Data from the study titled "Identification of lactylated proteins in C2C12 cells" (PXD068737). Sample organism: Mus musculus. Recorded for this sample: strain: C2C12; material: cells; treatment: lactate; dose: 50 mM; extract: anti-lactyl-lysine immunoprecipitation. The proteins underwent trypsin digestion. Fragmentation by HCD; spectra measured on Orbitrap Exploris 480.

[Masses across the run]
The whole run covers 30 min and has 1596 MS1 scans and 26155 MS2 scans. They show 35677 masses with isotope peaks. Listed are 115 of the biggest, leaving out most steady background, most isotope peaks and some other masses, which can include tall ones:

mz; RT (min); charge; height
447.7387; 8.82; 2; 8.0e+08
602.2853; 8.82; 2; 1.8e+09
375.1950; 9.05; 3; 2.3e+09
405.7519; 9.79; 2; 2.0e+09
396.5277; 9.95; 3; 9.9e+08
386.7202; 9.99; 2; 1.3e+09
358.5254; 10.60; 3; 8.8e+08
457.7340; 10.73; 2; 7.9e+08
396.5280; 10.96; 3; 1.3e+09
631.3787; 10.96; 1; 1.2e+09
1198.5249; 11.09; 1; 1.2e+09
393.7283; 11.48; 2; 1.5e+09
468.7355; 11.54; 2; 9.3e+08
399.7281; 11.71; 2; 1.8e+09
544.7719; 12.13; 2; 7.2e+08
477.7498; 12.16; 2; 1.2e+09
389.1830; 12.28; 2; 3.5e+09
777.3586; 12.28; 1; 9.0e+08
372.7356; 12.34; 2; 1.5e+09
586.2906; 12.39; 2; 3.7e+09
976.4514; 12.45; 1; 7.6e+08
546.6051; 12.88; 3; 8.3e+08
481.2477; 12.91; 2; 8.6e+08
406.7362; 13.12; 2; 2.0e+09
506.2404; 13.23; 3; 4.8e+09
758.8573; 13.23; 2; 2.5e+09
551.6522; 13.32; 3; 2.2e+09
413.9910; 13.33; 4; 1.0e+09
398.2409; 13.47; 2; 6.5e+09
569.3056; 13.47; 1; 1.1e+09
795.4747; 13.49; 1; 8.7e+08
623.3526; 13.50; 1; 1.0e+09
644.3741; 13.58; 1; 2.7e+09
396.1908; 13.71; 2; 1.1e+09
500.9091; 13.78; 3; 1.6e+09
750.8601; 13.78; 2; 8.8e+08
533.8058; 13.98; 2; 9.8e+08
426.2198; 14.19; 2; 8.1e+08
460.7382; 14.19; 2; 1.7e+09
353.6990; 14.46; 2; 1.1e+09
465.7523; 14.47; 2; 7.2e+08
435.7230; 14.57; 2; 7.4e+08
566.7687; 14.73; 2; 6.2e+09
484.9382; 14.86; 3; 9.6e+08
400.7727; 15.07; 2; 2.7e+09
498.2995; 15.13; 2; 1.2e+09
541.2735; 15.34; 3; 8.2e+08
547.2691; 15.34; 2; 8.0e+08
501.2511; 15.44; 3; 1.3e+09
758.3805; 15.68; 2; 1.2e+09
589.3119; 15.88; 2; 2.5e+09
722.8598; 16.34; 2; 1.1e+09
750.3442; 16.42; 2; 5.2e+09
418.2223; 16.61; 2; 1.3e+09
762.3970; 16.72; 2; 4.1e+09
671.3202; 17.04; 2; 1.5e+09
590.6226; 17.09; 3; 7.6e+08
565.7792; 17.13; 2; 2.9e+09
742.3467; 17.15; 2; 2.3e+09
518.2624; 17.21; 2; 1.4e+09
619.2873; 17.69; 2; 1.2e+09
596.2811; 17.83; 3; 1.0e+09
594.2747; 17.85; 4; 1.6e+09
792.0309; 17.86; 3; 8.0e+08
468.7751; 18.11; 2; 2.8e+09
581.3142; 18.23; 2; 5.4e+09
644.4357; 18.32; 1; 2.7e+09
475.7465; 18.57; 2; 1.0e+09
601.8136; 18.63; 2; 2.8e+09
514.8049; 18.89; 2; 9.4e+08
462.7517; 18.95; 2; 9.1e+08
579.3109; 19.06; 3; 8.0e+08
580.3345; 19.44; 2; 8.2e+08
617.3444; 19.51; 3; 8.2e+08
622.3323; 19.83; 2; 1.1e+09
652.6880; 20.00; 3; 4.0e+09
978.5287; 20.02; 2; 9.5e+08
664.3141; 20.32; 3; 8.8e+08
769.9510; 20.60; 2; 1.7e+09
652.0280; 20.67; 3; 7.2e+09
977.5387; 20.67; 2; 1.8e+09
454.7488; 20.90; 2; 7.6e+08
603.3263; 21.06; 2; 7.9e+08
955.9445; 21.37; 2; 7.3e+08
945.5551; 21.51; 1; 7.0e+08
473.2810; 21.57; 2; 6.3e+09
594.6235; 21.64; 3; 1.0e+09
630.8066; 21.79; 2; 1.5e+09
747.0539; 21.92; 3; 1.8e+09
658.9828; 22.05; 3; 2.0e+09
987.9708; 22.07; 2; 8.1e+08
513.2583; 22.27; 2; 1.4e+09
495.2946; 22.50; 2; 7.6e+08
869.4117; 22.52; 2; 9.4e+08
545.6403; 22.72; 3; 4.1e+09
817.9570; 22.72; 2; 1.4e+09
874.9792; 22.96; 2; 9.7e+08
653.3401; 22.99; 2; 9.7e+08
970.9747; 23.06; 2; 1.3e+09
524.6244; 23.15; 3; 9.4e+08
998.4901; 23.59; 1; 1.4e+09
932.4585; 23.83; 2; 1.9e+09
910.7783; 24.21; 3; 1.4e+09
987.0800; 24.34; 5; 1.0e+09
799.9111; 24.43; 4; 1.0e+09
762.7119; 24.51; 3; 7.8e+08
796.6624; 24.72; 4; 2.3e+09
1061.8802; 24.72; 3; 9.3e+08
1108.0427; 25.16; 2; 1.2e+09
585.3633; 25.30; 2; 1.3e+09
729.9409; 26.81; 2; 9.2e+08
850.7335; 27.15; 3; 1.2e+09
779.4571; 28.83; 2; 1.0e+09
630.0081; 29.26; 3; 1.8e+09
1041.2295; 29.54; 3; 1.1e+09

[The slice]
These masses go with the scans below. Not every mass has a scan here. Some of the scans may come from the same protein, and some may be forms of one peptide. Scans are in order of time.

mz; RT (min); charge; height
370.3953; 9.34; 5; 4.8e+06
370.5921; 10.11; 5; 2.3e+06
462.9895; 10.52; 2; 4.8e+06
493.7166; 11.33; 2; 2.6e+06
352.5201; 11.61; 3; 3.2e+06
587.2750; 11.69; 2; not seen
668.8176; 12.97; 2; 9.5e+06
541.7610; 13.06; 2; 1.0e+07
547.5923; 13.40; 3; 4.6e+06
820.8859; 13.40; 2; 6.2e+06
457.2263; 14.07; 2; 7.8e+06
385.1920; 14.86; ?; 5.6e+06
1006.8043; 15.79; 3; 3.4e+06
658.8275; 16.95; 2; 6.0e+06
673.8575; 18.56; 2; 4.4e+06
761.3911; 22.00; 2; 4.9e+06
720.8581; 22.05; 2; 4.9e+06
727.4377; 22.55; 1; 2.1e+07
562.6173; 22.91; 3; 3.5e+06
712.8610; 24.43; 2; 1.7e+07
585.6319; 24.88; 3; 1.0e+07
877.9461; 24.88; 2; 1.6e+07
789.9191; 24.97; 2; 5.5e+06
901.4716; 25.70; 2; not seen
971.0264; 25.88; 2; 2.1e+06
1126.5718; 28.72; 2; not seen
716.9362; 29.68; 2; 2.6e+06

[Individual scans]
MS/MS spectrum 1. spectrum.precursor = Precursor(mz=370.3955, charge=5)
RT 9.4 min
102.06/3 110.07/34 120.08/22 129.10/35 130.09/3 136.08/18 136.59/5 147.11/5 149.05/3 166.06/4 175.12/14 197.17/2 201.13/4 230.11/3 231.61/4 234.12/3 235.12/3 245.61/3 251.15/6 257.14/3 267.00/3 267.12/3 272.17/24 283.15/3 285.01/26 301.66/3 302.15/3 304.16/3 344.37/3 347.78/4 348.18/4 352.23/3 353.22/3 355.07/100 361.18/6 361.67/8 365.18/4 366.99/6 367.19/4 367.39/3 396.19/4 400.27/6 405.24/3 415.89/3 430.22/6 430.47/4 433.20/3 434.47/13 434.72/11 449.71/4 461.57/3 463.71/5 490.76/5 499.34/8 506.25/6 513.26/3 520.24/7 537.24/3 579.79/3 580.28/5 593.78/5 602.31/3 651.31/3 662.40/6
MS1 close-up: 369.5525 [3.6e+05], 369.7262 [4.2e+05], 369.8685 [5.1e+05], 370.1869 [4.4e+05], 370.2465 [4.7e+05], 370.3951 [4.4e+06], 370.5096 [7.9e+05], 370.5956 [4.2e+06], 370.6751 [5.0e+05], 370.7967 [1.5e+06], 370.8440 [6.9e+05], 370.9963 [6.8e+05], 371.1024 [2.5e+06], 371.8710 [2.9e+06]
Best match: LHSQHANNHFYVKPR
Assignment confidence: almost certain, 99%
Source protein: Unconventional myosin-X (Myo10, F8VQB6)
Labelled peaks: 110.07 [immonium H]; 120.08 [immonium F]; 136.08 [immonium Y]; 136.59 [y2²⁺]; 175.12 [y1]; 251.15 [b2]; 272.17 [y2]; 302.15 [b5²⁺]; 347.78 [y14⁵⁺]; 366.99 [precursor-NH3⁵⁺]; 367.19 [precursor-NH3⁵⁺ M+1]; 367.39 [precursor-NH3⁵⁺ M+2]; 396.19 [b10³⁺]; 400.27 [y3]; 405.24 [y6²⁺]; 415.89 [y10³⁺]; 461.57 [y11³⁺]; 499.34 [y4]; 520.24 [b9²⁺]; 593.78 [b10²⁺]; 662.40 [y5]

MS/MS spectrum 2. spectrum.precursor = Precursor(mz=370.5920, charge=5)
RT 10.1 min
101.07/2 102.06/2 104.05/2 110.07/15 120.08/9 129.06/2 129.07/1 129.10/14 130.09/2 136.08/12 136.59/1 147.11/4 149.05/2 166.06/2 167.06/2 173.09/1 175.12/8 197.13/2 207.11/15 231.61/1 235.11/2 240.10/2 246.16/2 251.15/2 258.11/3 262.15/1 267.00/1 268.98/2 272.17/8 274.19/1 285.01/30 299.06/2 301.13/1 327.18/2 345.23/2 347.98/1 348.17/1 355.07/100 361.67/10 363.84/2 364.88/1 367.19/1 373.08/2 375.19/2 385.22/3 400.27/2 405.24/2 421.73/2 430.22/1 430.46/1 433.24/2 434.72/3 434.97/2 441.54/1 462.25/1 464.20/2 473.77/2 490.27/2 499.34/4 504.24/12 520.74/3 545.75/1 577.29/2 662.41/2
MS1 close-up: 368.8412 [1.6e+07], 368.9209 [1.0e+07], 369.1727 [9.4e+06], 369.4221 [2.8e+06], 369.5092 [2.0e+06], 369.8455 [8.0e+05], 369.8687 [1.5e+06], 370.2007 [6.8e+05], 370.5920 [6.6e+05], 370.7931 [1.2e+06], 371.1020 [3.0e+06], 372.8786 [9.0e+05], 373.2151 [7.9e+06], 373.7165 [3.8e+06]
Best match: LHSQHAN(deam)NHFYVKPR
Assignment confidence: less likely, 35%
Could also be: LHSQHANN(deam)HFYVKPR (less likely, 35%); LHSQ(deam)HANNHFYVKPR (less likely, 20%)
Localization is not certain.
Source protein: Unconventional myosin-X (Myo10, F8VQB6)
Labelled peaks for the leading candidate: 101.07 [immonium Q]; 110.07 [immonium H]; 120.08 [immonium F]; 136.08 [immonium Y]; 136.59 [y2²⁺]; 175.12 [y1]; 251.15 [b2]; 272.17 [y2]; 347.98 [y14⁵⁺]; 367.19 [precursor-NH3⁵⁺]; 400.27 [y3]; 405.24 [y6²⁺]; 473.77 [y7²⁺]; 499.34 [y4]; 520.74 [b9²⁺]; 662.41 [y5]

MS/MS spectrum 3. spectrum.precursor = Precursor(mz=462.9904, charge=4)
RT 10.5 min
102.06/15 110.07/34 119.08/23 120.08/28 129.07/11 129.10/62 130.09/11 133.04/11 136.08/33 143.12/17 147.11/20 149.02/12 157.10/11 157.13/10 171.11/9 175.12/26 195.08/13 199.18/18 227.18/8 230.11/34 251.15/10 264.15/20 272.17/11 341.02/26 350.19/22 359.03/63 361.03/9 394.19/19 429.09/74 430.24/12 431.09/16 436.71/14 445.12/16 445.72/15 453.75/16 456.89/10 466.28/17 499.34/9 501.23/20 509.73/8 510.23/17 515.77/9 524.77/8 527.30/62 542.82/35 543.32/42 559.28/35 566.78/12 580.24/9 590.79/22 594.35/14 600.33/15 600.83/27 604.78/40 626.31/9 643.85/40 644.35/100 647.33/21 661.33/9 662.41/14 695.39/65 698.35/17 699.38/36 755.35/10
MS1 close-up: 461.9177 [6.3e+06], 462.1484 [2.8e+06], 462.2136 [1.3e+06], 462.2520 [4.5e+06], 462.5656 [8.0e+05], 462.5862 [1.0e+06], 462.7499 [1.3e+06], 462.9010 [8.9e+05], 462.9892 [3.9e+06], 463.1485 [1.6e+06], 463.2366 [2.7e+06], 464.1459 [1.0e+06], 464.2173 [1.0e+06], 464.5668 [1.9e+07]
Best match: ERPSHRPTSC(cam)LPASPR at M+1
Assignment confidence: highly likely, 90%
Labelled peaks: 102.06 [a1]; 110.07 [immonium H]; 133.04 [immonium C(cam)]; 175.12 [y1]; 264.15 [y5²⁺]; 272.17 [y2]; 430.24 [y4]; 515.77 [b9-H2O²⁺]; 524.77 [b9²⁺]; 527.30 [y5]; 604.78 [b10²⁺]; 661.33 [b11²⁺]

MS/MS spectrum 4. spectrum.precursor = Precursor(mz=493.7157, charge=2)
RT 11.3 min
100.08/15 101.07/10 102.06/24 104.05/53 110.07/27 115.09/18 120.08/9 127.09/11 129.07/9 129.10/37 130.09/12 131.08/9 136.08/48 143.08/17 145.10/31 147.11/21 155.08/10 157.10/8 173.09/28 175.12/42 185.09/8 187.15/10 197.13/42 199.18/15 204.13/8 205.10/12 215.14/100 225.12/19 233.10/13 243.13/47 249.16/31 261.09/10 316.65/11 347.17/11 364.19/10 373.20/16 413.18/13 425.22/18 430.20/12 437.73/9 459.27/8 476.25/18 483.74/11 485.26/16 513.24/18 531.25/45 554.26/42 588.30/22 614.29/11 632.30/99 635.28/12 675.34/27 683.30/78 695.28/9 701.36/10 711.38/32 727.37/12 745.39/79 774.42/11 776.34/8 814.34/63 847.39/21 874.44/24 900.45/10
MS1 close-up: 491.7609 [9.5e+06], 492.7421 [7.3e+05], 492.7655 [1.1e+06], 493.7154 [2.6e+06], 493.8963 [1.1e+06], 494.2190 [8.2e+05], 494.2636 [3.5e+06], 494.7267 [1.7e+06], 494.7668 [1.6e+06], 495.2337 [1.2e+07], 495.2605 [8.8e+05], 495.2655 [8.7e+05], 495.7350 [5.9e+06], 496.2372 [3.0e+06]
Best match: ATMEEYSR
Assignment confidence: almost certain, 99%
Source protein: Unconventional myosin-X (Myo10, F8VQB6)
Labelled peaks: 102.06 [immonium E]; 104.05 [immonium M]; 136.08 [immonium Y]; 145.10 [a2]; 155.08 [b2-H2O]; 173.09 [b2]; 175.12 [y1]; 425.22 [y3]; 554.26 [y4]; 683.30 [y5]; 814.34 [y6]

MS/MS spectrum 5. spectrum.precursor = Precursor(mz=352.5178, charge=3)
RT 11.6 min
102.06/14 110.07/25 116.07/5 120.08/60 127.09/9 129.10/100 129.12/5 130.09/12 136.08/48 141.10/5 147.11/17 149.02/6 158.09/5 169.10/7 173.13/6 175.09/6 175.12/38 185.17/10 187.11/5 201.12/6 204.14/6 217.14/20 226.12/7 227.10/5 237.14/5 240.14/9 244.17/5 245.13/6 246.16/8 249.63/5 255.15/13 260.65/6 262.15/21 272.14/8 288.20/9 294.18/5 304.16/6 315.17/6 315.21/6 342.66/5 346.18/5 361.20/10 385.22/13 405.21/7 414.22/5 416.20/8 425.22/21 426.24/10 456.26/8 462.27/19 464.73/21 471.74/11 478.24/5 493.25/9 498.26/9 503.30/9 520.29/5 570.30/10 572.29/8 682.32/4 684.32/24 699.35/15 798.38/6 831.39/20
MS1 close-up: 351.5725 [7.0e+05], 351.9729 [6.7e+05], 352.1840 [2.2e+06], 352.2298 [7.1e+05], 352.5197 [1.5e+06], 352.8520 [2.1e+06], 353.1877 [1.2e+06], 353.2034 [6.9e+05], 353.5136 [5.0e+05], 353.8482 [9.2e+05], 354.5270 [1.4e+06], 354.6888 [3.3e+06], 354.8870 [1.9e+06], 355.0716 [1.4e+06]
Best match: QKPEFYSR at M+1
Assignment confidence: almost certain, 99%
Source protein: Pleckstrin homology-like domain family B member 2 (Phldb2, Q8K1N2)
Labelled peaks: 102.06 [immonium E]; 120.08 [b2-H2O²⁺]; 129.12 [immonium R]; 136.08 [immonium Y]; 158.09 [y1-NH3]; 169.10 [b3-NH3²⁺]; 175.12 [y1]; 240.14 [b2-NH3]; 262.15 [y2]; 346.18 [precursor-H2O³⁺]; 425.22 [y3]; 572.29 [y4]; 798.38 [y6]

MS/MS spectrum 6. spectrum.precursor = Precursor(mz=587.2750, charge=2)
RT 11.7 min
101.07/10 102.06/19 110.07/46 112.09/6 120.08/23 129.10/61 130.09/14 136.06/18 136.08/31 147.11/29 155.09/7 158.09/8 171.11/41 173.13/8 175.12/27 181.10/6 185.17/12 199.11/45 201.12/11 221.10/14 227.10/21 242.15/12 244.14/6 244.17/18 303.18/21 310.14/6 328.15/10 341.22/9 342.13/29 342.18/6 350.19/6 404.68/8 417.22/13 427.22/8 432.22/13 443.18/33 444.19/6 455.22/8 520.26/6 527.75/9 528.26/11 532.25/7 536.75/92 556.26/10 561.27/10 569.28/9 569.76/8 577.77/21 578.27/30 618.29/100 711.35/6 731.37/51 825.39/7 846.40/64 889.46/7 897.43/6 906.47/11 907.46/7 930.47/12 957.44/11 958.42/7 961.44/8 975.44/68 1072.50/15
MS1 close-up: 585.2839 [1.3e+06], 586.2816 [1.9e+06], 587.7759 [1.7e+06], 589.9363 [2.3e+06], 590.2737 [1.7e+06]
Best match: TPEDIGEEQR
Assignment confidence: almost certain, 99%
Source protein: Pleckstrin homology-like domain family B member 2 (Phldb2, Q8K1N2)
Labelled peaks: 101.07 [immonium Q]; 102.06 [immonium E]; 112.09 [immonium R-NH3]; 158.09 [y1-NH3]; 171.11 [a2]; 175.12 [y1]; 181.10 [b2-H2O]; 199.11 [b2]; 227.10 [int. PE]; 303.18 [y2]; 310.14 [b3-H2O]; 328.15 [b3]; 342.13 [int. PED]; 432.22 [y3]; 443.18 [b4]; 455.22 [int. PEDI]; 527.75 [y9-H2O²⁺]; 536.75 [y9²⁺]; 556.26 [b5]; 578.27 [precursor-H2O²⁺]; 618.29 [y5]; 731.37 [y6]; 846.40 [y7]; 957.44 [y8-H2O]; 958.42 [y8-NH3]; 975.44 [y8]; 1072.50 [y9]

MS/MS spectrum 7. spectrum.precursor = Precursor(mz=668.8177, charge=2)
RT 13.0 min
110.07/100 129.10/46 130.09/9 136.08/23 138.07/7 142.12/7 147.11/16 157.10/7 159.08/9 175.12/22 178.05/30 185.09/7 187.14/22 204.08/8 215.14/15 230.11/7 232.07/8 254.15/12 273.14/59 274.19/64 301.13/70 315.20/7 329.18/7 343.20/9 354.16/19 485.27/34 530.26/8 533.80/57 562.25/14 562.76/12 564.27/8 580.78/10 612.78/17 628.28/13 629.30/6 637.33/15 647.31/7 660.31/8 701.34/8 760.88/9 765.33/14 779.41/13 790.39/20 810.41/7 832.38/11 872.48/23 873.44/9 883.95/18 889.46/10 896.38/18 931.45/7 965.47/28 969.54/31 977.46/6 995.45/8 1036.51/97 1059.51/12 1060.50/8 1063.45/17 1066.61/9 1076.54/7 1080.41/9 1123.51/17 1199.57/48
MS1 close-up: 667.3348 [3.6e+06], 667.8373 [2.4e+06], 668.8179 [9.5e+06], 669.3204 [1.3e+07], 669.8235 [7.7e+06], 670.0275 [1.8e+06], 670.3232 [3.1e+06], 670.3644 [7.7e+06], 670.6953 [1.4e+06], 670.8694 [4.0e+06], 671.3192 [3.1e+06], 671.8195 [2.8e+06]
Best match: HYAGEVQYDVR
Assignment confidence: almost certain, 99%
Source protein: Unconventional myosin-X (Myo10, F8VQB6)
Labelled peaks: 110.07 [immonium H]; 136.08 [immonium Y]; 175.12 [y1]; 273.14 [a2]; 274.19 [y2]; 301.13 [b2]; 354.16 [b3-H2O]; 660.31 [precursor-NH3²⁺]; 779.41 [y6]; 965.47 [y8]; 1036.51 [y9]; 1063.45 [b9]; 1199.57 [y10]

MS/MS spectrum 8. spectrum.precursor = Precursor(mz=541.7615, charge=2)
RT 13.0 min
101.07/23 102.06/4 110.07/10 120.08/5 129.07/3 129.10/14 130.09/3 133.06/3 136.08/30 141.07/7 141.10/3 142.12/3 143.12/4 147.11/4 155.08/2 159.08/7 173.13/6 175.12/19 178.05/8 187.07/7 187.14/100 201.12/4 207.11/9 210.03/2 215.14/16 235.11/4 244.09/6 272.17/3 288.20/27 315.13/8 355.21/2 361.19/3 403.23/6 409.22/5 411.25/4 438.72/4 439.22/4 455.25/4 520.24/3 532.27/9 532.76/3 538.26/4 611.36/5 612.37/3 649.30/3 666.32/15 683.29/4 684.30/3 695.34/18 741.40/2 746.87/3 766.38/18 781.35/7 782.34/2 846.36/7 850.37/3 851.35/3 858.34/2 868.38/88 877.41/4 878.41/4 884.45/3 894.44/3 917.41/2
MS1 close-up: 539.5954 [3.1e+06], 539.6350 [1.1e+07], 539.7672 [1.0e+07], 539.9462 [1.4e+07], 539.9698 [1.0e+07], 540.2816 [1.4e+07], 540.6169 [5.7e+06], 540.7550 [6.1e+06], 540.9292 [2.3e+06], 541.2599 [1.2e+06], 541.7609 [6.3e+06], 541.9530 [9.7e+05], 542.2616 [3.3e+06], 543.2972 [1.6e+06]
Best match: TISDQESFR
Assignment confidence: almost certain, 99%
Source protein: Unconventional myosin-X (Myo10, F8VQB6)
Labelled peaks: 101.07 [immonium Q]; 102.06 [immonium E]; 120.08 [immonium F]; 173.13 [int. IS-CO]; 175.12 [y1]; 187.14 [a2]; 201.12 [int. IS]; 207.11 [int. SF-CO]; 215.14 [b2]; 235.11 [int. SF]; 244.09 [int. DQ]; 409.22 [y3]; 532.76 [precursor-H2O²⁺]; 538.26 [y4]; 649.30 [y5-NH3]; 666.32 [y5]; 781.35 [y6]; 850.37 [y7-H2O]; 851.35 [y7-NH3]; 868.38 [y7]
Probably co-isolated: ADQAYEDIR, 2+, precursor 540.75. Ions: 187.07 [b2]; 288.20 [y2]; 315.13 [b3]; 403.23 [y3]; 532.27 [y4]; 695.34 [y5]; 766.38 [y6]

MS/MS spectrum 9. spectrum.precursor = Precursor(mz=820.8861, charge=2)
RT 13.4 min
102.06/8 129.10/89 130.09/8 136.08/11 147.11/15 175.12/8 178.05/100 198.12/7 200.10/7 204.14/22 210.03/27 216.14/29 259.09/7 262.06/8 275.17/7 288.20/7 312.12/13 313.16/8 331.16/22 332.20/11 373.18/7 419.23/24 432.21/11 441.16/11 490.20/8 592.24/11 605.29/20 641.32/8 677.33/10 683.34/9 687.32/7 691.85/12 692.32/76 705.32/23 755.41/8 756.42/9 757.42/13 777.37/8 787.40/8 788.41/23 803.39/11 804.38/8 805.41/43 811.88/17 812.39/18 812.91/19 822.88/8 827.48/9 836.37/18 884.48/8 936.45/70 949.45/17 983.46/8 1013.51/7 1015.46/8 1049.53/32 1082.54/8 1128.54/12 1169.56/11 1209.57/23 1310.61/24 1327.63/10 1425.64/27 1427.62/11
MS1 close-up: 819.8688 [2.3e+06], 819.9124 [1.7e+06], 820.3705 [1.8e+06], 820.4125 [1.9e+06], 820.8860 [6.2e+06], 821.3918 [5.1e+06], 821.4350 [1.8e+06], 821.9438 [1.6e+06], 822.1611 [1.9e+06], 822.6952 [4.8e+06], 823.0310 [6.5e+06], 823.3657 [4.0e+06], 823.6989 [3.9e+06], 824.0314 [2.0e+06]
Best match: SKDTC(cam)IMISGESGAGK
Assignment confidence: almost certain, 99%
Source protein: Unconventional myosin-Id (Myo1d, Q5SYD0)
Labelled peaks: 102.06 [immonium E]; 129.10 [y1-H2O]; 130.09 [y1-NH3]; 147.11 [y1]; 198.12 [b2-H2O]; 204.14 [y2]; 216.14 [b2]; 275.17 [y3]; 313.16 [b3-H2O]; 331.16 [b3]; 419.23 [y5]; 432.21 [b4]; 490.20 [int. DTC(cam)I]; 592.24 [b5]; 605.29 [y7]; 677.33 [a6]; 687.32 [b6-H2O]; 692.32 [y8]; 705.32 [b6]; 777.37 [y15²⁺]; 787.40 [y9-H2O]; 805.41 [y9]; 811.88 [precursor-H2O²⁺]; 836.37 [b7]; 936.45 [y10]; 949.45 [b8]; 1049.53 [y11]; 1209.57 [y12]; 1310.61 [y13]; 1425.64 [y14]

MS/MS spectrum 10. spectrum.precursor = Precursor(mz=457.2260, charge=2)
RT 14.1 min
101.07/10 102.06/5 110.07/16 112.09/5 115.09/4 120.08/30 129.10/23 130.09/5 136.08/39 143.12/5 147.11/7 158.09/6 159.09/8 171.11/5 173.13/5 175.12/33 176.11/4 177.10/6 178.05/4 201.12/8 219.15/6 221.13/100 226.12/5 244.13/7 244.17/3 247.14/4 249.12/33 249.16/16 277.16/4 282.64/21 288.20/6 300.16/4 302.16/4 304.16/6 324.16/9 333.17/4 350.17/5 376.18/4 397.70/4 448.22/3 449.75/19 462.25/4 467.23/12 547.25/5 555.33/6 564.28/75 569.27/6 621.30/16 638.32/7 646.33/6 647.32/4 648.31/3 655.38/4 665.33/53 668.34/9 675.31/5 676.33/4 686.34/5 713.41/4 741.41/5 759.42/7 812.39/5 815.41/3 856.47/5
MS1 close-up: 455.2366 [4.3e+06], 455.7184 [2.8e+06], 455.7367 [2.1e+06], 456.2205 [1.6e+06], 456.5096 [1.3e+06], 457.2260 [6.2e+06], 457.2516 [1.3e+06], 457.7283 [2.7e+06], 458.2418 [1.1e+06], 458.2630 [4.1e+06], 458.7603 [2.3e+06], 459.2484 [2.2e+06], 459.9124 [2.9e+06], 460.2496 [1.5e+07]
Best match: TFTPYER
Assignment confidence: almost certain, 99%
Source protein: Unconventional myosin-X (Myo10, F8VQB6)
Labelled peaks: 102.06 [immonium E]; 112.09 [immonium R-NH3]; 120.08 [immonium F]; 136.08 [immonium Y]; 158.09 [y1-NH3]; 175.12 [y1]; 221.13 [a2]; 249.12 [b2]; 282.64 [y4²⁺]; 304.16 [y2]; 324.16 [y5-H2O²⁺]; 333.17 [y5²⁺]; 350.17 [b3]; 397.70 [y6-H2O²⁺]; 448.22 [precursor-H2O²⁺]; 467.23 [y3]; 547.25 [y4-NH3]; 564.28 [y4]; 647.32 [y5-H2O]; 665.33 [y5]; 812.39 [y6]

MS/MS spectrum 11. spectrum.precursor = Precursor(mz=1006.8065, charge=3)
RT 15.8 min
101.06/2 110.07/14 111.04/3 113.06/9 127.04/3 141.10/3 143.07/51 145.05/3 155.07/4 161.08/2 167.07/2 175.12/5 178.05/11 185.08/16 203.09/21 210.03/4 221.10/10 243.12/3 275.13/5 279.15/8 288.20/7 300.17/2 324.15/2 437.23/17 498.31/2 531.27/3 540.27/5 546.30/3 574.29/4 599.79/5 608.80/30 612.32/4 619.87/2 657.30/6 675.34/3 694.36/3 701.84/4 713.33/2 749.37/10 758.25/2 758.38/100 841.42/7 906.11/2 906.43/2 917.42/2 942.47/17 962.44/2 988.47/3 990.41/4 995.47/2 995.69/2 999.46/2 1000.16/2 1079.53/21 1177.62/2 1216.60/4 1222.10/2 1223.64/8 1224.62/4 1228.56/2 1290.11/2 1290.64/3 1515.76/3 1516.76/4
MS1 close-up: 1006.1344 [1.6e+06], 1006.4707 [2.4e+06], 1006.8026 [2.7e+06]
Best match: YKPVDPHSRM(ox)Q(deam)STYSYGMRGGAYPPR
Assignment confidence: less likely, 25%
Could also be: YKPVDPHSRM(ox)QSTYSYGMRGGAYPPR at M+1 (less likely, 10%); YKPVDPHSRMQSTYSYGM(ox)RGGAYPPR at M+1 (less likely, 5%)
Source protein: Double-stranded RNA-binding protein Staufen homolog 1 (Stau1, Q9Z108), if the peptide is right
Labelled peaks for the leading candidate: 110.07 [immonium H]; 175.12 [y1]; 437.23 [y8²⁺]; 531.27 [y10²⁺]; 713.33 [b12-H2O²⁺]; 906.43 [b8-H2O]; 1224.62 [y11]

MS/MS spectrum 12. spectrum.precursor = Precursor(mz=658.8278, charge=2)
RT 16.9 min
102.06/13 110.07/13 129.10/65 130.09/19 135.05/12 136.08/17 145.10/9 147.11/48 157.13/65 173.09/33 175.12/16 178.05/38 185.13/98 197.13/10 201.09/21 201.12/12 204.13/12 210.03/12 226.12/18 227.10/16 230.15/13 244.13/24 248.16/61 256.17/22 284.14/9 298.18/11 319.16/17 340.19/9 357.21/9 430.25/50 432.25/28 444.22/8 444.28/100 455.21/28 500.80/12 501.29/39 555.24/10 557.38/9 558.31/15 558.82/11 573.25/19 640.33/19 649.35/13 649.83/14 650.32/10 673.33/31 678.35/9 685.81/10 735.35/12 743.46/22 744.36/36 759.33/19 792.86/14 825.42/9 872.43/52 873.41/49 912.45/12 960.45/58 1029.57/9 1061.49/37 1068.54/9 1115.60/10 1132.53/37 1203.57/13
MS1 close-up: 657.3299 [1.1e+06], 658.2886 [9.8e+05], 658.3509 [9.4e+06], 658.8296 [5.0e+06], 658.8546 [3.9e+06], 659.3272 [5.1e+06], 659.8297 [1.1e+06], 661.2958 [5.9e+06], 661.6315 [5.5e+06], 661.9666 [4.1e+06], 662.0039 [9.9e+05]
Best match: LAATSEAGDAPWK
Assignment confidence: almost certain, 99%
Source protein: Unconventional myosin-X (Myo10, F8VQB6)
Labelled peaks: 102.06 [immonium E]; 129.10 [y1-H2O]; 130.09 [y1-NH3]; 145.10 [int. AT-CO]; 147.11 [y1]; 157.13 [a2]; 173.09 [int. AT]; 185.13 [b2]; 226.12 [int. AAT-H2O]; 244.13 [int. AAT]; 256.17 [b3]; 284.14 [int. PW]; 357.21 [b4]; 430.25 [y3]; 501.29 [y4]; 650.32 [precursor-NH3²⁺]; 673.33 [y6]; 873.41 [y8]; 960.45 [y9]; 1061.49 [y10]; 1132.53 [y11]; 1203.57 [y12]
Probably co-isolated: AEDKEWIPVTK, 2+, precursor 658.34. Ions: 201.09 [b2]; 248.16 [y2]; 444.28 [y4]; 573.25 [b5]; 759.33 [b6]; 1068.54 [b9]

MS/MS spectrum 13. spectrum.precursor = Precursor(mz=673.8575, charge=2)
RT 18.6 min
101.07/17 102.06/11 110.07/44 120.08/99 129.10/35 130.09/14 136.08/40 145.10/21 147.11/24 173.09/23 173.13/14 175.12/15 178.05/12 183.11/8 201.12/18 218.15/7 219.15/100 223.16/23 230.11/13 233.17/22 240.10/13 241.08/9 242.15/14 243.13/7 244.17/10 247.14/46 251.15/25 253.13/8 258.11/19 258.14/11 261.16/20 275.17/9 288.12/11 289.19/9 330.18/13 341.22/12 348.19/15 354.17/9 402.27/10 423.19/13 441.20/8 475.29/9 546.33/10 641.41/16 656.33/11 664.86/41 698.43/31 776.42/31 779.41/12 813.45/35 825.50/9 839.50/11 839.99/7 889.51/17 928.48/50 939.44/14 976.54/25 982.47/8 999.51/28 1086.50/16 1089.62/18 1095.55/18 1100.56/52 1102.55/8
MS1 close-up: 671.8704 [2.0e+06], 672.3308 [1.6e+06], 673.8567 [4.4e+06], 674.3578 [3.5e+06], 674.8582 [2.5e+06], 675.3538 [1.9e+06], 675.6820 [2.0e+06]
Best match: QELSLTEASLQK
Assignment confidence: highly likely, 90%
Source protein: Unconventional myosin-X (Myo10, F8VQB6)
Labelled peaks: 101.07 [a1]; 102.06 [immonium E]; 129.10 [y1-H2O]; 130.09 [y1-NH3]; 147.11 [y1]; 230.11 [a2]; 240.10 [b2-H2O]; 241.08 [b2-NH3]; 258.11 [b2]; 258.14 [y2-NH3]; 275.17 [y2]; 288.12 [int. EAS]; 354.17 [b3-NH3]; 441.20 [b4-NH3]; 475.29 [y4]; 546.33 [y5]; 664.86 [precursor-H2O²⁺]; 776.42 [y7]; 889.51 [y8]; 976.54 [y9]; 1089.62 [y10]

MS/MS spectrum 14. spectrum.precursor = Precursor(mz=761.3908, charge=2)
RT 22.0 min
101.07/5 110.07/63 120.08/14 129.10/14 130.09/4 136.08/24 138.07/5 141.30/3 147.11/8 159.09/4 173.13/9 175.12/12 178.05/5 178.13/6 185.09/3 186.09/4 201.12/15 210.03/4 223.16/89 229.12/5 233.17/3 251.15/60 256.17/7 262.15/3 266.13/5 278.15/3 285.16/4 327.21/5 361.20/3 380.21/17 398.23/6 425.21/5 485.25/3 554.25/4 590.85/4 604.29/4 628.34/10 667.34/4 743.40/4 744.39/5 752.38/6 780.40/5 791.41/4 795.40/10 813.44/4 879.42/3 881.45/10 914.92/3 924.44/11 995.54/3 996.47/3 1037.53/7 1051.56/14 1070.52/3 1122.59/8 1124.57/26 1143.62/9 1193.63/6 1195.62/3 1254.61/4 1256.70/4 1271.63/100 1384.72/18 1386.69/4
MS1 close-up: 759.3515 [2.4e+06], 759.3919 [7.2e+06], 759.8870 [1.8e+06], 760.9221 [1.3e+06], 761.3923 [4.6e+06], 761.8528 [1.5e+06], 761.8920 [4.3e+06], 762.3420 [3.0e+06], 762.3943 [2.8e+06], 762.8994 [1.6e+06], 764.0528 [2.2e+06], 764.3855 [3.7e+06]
Best match: HIFSLEQLEYSR
Assignment confidence: almost certain, 99%
Source protein: Unconventional myosin-X (Myo10, F8VQB6)
Labelled peaks: 101.07 [immonium Q]; 110.07 [immonium H]; 120.08 [immonium F]; 136.08 [immonium Y]; 173.13 [int. SL-CO]; 175.12 [y1]; 201.12 [int. SL]; 223.16 [a2]; 251.15 [b2]; 262.15 [y2]; 380.21 [b3-H2O]; 398.23 [b3]; 425.21 [y3]; 485.25 [b4]; 554.25 [y4]; 667.34 [y5]; 752.38 [precursor-H2O²⁺]; 795.40 [y6]; 924.44 [y7]; 1037.53 [y8]; 1124.57 [y9]; 1254.61 [y10-NH3]; 1271.63 [y10]; 1384.72 [y11]

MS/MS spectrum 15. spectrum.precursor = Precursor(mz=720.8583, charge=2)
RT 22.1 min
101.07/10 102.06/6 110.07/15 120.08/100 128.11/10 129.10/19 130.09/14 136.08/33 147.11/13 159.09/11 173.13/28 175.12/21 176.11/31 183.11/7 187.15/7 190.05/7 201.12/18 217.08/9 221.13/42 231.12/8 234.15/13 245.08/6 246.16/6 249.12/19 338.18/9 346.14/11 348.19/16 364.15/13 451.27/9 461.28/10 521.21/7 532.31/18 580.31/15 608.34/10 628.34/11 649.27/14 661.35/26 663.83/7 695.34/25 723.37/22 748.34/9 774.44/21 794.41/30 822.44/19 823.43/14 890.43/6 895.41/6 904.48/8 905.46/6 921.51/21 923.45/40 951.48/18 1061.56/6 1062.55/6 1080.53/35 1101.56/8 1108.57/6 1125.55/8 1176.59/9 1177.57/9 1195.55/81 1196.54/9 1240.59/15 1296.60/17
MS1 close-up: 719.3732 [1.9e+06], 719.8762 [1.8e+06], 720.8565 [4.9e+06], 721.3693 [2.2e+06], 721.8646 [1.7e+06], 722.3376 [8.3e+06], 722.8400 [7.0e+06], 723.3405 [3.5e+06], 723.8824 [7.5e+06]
Best match: VTDGM(ox)FLEALNSK
Assignment confidence: almost certain, 99%
Source protein: Unconventional myosin-Id (Myo1d, Q5SYD0)
Labelled peaks: 102.06 [immonium E]; 120.08 [immonium F]; 129.10 [y1-H2O]; 130.09 [y1-NH3]; 147.11 [y1]; 173.13 [a2]; 183.11 [b2-H2O]; 201.12 [b2]; 234.15 [y2]; 348.19 [y3]; 461.28 [y4]; 532.31 [y5]; 649.27 [b6-H2O]; 661.35 [y6]; 774.44 [y7]; 904.48 [y8-NH3]; 921.51 [y8]; 1125.55 [y10]; 1176.59 [y11-CH4SO]; 1240.59 [y11]

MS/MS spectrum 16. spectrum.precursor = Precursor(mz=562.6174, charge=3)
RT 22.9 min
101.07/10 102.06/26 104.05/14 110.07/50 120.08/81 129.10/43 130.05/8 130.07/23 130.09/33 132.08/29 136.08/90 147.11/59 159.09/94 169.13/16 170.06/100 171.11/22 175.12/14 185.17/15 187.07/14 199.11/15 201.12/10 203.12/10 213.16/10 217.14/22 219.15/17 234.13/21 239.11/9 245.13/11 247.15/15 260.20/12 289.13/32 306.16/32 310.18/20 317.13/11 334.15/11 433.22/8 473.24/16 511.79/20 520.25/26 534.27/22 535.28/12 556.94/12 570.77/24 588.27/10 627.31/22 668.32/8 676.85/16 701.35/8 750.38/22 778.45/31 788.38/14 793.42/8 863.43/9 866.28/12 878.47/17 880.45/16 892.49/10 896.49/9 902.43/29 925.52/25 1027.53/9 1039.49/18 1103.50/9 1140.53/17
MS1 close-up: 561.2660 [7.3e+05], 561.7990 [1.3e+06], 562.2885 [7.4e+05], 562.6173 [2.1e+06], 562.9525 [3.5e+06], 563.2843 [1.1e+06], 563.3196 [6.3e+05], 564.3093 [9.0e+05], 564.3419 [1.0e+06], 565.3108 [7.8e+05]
Best match: WFVLTHNSLDYYK
Assignment confidence: almost certain, 99%
Source protein: Unconventional myosin-X (Myo10, F8VQB6)
Labelled peaks: 110.07 [immonium H]; 120.08 [immonium F]; 129.10 [y1-H2O]; 130.09 [y1-NH3]; 136.08 [immonium Y]; 147.11 [y1]; 159.09 [immonium W]; 185.17 [int. VL-CO]; 201.12 [int. SL]; 213.16 [int. VL]; 219.15 [int. FV-CO]; 239.11 [int. TH]; 247.15 [int. FV]; 306.16 [a2]; 310.18 [y2]; 334.15 [b2]; 433.22 [b3]; 473.24 [y3]; 520.25 [y8²⁺]; 556.94 [precursor-NH3³⁺]; 570.77 [y9²⁺]; 588.27 [y4]; 627.31 [y10²⁺]; 676.85 [y11²⁺]; 701.35 [y5]; 750.38 [y12²⁺]; 788.38 [y6]; 880.45 [b7-H2O]; 902.43 [y7]; 1039.49 [y8]; 1140.53 [y9]

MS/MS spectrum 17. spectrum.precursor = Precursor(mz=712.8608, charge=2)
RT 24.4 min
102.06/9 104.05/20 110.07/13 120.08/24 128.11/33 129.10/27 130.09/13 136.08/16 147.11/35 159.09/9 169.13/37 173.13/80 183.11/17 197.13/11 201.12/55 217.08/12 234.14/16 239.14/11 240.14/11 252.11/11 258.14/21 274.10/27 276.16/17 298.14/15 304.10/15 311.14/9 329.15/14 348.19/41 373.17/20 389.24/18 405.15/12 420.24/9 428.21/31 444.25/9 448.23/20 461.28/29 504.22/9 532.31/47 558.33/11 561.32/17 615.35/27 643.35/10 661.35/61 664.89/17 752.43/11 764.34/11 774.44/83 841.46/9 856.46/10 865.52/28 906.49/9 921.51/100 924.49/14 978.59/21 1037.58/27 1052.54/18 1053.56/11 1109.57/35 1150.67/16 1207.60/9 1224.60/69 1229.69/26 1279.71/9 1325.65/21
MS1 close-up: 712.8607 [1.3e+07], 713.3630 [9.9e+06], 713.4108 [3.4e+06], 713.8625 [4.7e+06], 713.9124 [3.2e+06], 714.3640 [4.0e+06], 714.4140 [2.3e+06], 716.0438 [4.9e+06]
Against scan 15, the neutral mass is about 15.99 Da lighter. Shared peaks include that scan's y1, y2, y3, y4, y5, y6, y7 and y8. Shifted by that mass: that scan's y10 to 1109.57, y11 to 1224.60.
Best match: VTDGMFLEALNSK
Assignment confidence: almost certain, 99%
Source protein: Unconventional myosin-Id (Myo1d, Q5SYD0)
Labelled peaks: 102.06 [immonium E]; 104.05 [immonium M]; 120.08 [immonium F]; 129.10 [y1-H2O]; 130.09 [y1-NH3]; 147.11 [y1]; 173.13 [a2]; 183.11 [b2-H2O]; 201.12 [b2]; 217.08 [int. TD]; 234.14 [y2]; 274.10 [int. TDG]; 298.14 [b3-H2O]; 304.10 [int. DGM]; 348.19 [y3]; 373.17 [b4]; 405.15 [int. TDGM]; 428.21 [int. EALN]; 444.25 [y4-NH3]; 461.28 [y4]; 504.22 [b5]; 532.31 [y5]; 643.35 [y6-H2O]; 661.35 [y6]; 774.44 [y7]; 921.51 [y8]; 1052.54 [y9]; 1109.57 [y10]; 1224.60 [y11]; 1325.65 [y12]

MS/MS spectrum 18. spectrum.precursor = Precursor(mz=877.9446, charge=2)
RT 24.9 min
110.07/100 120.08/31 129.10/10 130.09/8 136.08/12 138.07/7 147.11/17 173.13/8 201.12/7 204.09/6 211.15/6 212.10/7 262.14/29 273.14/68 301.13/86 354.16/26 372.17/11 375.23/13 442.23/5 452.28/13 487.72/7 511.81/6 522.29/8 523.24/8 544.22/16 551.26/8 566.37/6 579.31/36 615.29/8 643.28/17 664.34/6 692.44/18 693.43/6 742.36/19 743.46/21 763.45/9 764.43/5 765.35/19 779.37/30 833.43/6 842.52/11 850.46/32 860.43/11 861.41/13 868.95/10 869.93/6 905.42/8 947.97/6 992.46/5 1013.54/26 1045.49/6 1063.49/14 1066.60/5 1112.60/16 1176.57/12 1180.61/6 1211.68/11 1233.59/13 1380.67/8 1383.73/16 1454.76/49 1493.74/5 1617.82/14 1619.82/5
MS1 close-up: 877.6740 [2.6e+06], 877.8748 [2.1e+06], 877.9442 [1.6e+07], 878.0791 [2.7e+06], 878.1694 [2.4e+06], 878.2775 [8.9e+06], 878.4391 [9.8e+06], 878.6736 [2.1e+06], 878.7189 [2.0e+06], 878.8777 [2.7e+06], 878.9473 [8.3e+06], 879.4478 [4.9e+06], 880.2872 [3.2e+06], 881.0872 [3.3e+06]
Best match: HYAGDVVYSAIGFIDK
Assignment confidence: almost certain, 99%
Source protein: Unconventional myosin-Id (Myo1d, Q5SYD0)
Labelled peaks: 110.07 [immonium H]; 120.08 [immonium F]; 129.10 [y1-H2O]; 130.09 [y1-NH3]; 136.08 [immonium Y]; 147.11 [y1]; 262.14 [y2]; 273.14 [a2]; 301.13 [b2]; 354.16 [b3-H2O]; 372.17 [b3]; 375.23 [y3]; 487.72 [b9-H2O²⁺]; 522.29 [y4]; 523.24 [b10-H2O²⁺]; 544.22 [b5]; 579.31 [y5]; 615.29 [a6]; 643.28 [b6]; 742.36 [b7]; 763.45 [y7]; 833.43 [y8-NH3]; 850.46 [y8]; 868.95 [precursor-H2O²⁺]; 905.42 [b8]; 992.46 [b9]; 1013.54 [y9]; 1045.49 [b10-H2O]; 1063.49 [b10]; 1112.60 [y10]; 1176.57 [b11]; 1211.68 [y11]; 1233.59 [b12]; 1380.67 [b13]; 1383.73 [y13]; 1454.76 [y14]; 1493.74 [b14]; 1617.82 [y15]

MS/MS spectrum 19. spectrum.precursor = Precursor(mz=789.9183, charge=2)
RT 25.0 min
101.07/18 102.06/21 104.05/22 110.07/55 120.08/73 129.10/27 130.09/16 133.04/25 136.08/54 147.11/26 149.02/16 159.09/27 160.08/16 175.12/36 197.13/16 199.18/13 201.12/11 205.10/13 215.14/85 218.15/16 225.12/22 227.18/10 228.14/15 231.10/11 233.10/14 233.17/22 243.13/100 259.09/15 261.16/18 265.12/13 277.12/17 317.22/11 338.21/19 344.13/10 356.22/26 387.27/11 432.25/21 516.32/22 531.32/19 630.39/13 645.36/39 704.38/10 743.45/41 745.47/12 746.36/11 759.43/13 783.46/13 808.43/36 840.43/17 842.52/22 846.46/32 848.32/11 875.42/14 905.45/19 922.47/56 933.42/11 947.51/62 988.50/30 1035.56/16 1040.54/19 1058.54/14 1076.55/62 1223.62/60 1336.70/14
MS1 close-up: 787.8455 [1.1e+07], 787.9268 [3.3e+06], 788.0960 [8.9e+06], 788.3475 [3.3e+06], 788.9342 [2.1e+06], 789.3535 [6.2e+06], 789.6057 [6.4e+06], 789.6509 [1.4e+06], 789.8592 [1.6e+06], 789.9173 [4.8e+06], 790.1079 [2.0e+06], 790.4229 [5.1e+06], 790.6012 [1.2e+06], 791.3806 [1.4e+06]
Best match: ELLFETSEVVDVAK
Assignment confidence: almost certain, 99%
Source protein: Unconventional myosin-X (Myo10, F8VQB6)
Labelled peaks: 102.06 [a1]; 120.08 [immonium F]; 129.10 [y1-H2O]; 130.09 [y1-NH3]; 147.11 [y1]; 199.18 [int. LL-CO]; 201.12 [y2-NH3]; 215.14 [a2]; 218.15 [y2]; 225.12 [b2-H2O]; 227.18 [int. LL]; 231.10 [int. ET]; 233.17 [int. LF-CO]; 243.13 [b2]; 261.16 [int. LF]; 277.12 [int. FE]; 317.22 [y3]; 338.21 [b3-H2O]; 356.22 [b3]; 432.25 [y4]; 531.32 [y5]; 630.39 [y6]; 759.43 [y7]; 846.46 [y8]; 947.51 [y9]; 1058.54 [y10-H2O]; 1076.55 [y10]; 1223.62 [y11]; 1336.70 [y12]

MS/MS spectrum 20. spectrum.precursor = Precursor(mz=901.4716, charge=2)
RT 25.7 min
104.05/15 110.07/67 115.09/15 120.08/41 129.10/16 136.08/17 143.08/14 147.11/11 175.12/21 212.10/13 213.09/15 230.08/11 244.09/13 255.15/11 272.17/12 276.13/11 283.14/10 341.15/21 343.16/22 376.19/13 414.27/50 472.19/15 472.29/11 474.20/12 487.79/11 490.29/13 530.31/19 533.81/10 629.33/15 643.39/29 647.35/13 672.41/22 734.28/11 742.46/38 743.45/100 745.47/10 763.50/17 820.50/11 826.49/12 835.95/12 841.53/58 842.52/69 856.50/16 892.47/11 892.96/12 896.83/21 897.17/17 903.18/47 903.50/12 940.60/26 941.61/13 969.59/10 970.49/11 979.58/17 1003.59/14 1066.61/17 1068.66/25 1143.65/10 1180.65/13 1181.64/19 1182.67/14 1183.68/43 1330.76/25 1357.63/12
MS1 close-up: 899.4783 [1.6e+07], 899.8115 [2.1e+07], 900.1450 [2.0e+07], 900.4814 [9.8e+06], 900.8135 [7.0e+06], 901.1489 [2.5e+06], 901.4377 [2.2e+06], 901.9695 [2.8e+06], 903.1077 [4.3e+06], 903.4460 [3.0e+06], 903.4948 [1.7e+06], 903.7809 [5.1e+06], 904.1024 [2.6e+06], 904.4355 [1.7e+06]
Best match: MPDQFDQVVVLNQLR
Assignment confidence: almost certain, 99%
Source protein: Unconventional myosin-X (Myo10, F8VQB6)
Labelled peaks: 104.05 [immonium M]; 120.08 [immonium F]; 175.12 [y1]; 341.15 [int. PDQ]; 343.16 [int. DQV]; 472.19 [b4]; 530.31 [y4]; 643.39 [y5]; 734.28 [b6]; 742.46 [y6]; 835.95 [y14²⁺]; 841.53 [y7]; 892.47 [precursor-H2O²⁺]; 892.96 [precursor-NH3²⁺]; 940.60 [y8]; 1068.66 [y9]; 1183.68 [y10]; 1330.76 [y11]

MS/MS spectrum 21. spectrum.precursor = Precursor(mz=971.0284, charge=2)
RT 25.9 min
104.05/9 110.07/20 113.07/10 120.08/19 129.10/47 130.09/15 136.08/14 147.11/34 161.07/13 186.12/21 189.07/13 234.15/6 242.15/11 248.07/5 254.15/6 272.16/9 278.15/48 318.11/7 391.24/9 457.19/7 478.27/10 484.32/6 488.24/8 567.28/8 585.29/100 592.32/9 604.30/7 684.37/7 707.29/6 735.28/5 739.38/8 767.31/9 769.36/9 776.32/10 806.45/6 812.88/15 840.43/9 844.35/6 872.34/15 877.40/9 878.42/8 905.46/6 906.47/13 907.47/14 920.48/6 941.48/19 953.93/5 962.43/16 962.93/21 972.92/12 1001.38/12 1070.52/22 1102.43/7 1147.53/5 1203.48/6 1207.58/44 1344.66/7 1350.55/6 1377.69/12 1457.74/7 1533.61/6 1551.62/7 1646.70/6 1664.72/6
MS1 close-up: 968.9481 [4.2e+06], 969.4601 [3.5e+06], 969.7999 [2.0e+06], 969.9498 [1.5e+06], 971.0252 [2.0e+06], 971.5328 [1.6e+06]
Best match: LGTLVLNSLC(cam)SVVPPDEK
Assignment confidence: highly likely, 90%
Source protein: Unconventional myosin-X (Myo10, F8VQB6)
Labelled peaks: 129.10 [y1-H2O]; 130.09 [y1-NH3]; 147.11 [y1]; 254.15 [b3-H2O]; 272.16 [b3]; 484.32 [b5]; 488.24 [y4]; 567.28 [y5-H2O]; 585.29 [y5]; 1344.66 [y12]; 1457.74 [y13]

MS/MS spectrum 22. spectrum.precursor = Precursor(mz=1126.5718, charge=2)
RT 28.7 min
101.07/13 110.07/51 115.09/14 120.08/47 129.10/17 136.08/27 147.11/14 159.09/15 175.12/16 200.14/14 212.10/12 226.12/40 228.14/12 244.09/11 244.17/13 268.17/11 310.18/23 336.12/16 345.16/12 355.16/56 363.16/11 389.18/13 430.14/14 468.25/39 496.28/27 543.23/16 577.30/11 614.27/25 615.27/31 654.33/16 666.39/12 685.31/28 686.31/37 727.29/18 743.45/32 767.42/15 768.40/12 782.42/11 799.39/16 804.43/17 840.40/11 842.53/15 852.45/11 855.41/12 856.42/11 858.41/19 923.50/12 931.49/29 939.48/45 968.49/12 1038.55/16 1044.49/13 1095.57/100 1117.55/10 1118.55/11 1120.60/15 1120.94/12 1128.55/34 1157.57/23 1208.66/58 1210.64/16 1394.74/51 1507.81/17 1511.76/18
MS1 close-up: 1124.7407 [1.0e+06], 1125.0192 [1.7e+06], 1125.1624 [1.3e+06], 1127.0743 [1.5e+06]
Best match: EGGFPQELWLGVSADAVSVYK
Assignment confidence: almost certain, 99%
Source protein: Unconventional myosin-X (Myo10, F8VQB6)
Labelled peaks: 101.07 [immonium Q]; 120.08 [immonium F]; 129.10 [y1-H2O]; 136.08 [immonium Y]; 147.11 [y1]; 159.09 [immonium W]; 226.12 [int. PQ]; 244.09 [b3]; 310.18 [y2]; 355.16 [int. PQE]; 468.25 [int. PQEL]; 496.28 [y4]; 654.33 [int. PQELW]; 666.39 [y6]; 767.42 [int. PQELWL]; 840.40 [b8-H2O]; 852.45 [y8]; 858.41 [b8]; 931.49 [y17²⁺]; 939.48 [y9]; 1038.55 [y10]; 1044.49 [b9]; 1095.57 [y11]; 1117.55 [precursor-H2O²⁺]; 1157.57 [b10]; 1208.66 [y12]; 1394.74 [y13]; 1507.81 [y14]

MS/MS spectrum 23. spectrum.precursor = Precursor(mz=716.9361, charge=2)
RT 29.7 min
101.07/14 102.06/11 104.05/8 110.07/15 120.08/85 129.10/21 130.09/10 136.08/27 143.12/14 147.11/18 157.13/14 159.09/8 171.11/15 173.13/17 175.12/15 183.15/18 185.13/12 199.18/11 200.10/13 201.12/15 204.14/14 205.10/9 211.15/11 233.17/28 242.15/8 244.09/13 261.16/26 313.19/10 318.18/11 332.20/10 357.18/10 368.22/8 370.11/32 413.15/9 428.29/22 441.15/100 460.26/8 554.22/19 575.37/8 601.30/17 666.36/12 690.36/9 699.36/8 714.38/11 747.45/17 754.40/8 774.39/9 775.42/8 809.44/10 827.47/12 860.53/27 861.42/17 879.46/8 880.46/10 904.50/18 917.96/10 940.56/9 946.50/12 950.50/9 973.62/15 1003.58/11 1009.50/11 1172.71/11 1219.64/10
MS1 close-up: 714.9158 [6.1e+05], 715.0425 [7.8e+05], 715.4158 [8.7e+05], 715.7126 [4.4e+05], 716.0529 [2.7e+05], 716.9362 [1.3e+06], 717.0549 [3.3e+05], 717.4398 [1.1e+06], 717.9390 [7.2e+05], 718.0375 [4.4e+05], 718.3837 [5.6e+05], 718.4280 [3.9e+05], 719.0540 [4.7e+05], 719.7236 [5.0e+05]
Best match: FLAQILTAFPALK
Assignment confidence: almost certain, 99%
Source protein: Gem (Nuclear organelle) associated protein 4 (Gemin4, Q6P6L6)
Labelled peaks: 101.07 [immonium Q]; 120.08 [immonium F]; 129.10 [y1-H2O]; 130.09 [y1-NH3]; 147.11 [y1]; 233.17 [a2]; 261.16 [b2]; 313.19 [int. LAQ]; 332.20 [b3]; 428.29 [y4]; 460.26 [b4]; 575.37 [y5]; 747.45 [y7]; 860.53 [y8]; 973.62 [y9]; 1172.71 [y11]

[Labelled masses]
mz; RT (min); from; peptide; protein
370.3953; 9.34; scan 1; LHSQHANNHFYVKPR; Myo10
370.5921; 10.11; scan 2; LHSQHAN(deam)NHFYVKPR (site uncertain); Myo10
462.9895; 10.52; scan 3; ERPSHRPTSC(cam)LPASPR at M+1; -
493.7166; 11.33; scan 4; ATMEEYSR; Myo10
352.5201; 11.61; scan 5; QKPEFYSR at M+1; Phldb2
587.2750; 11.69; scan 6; TPEDIGEEQR; Phldb2
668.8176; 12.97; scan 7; HYAGEVQYDVR; Myo10
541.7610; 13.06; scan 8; TISDQESFR; Myo10
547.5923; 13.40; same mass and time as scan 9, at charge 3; SKDTC(cam)IMISGESGAGK; Myo1d
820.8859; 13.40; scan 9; SKDTC(cam)IMISGESGAGK; Myo1d
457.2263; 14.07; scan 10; TFTPYER; Myo10
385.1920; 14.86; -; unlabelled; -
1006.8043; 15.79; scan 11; YKPVDPHSRM(ox)Q(deam)STYSYGMRGGAYPPR (only a guess); Stau1, if the peptide is right
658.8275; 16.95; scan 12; LAATSEAGDAPWK; Myo10
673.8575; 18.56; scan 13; QELSLTEASLQK; Myo10
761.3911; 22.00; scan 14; HIFSLEQLEYSR; Myo10
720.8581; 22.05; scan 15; VTDGM(ox)FLEALNSK; Myo1d
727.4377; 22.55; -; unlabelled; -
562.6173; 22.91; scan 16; WFVLTHNSLDYYK; Myo10
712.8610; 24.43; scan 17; VTDGMFLEALNSK; Myo1d
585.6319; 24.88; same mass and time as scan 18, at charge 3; HYAGDVVYSAIGFIDK; Myo1d
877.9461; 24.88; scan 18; HYAGDVVYSAIGFIDK; Myo1d
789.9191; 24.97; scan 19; ELLFETSEVVDVAK; Myo10
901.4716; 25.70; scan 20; MPDQFDQVVVLNQLR; Myo10
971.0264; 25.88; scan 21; LGTLVLNSLC(cam)SVVPPDEK; Myo10
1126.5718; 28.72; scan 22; EGGFPQELWLGVSADAVSVYK; Myo10
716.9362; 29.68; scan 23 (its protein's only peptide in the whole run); FLAQILTAFPALK; Gemin4 (rests on one peptide)

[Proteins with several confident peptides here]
- Scans 1, 2, 4, 7, 8, 10, 12, 13, 14, 16, 19, 20, 21 and 22: 13 peptides of Unconventional myosin-X (Myo10, F8VQB6). These scans cover residues 116-123, 299-307, 465-476, 524-538, 548-558, 644-658, 906-917, 1422-1434, 1443-1460, 1775-1787, 1874-1880, 1968-1988 and 2022-2035 of its 2062 residues.
- Scans 5 and 6: 2 peptides of Pleckstrin homology-like domain family B member 2 (Phldb2, Q8K1N2). These scans cover residues 570-579 and 966-973 of its 1249 residues.
- Scans 9, 15, 17 and 18: 3 peptides of Unconventional myosin-Id (Myo1d, Q5SYD0). These scans cover residues 93-108, 466-478 and 507-522 of its 1006 residues.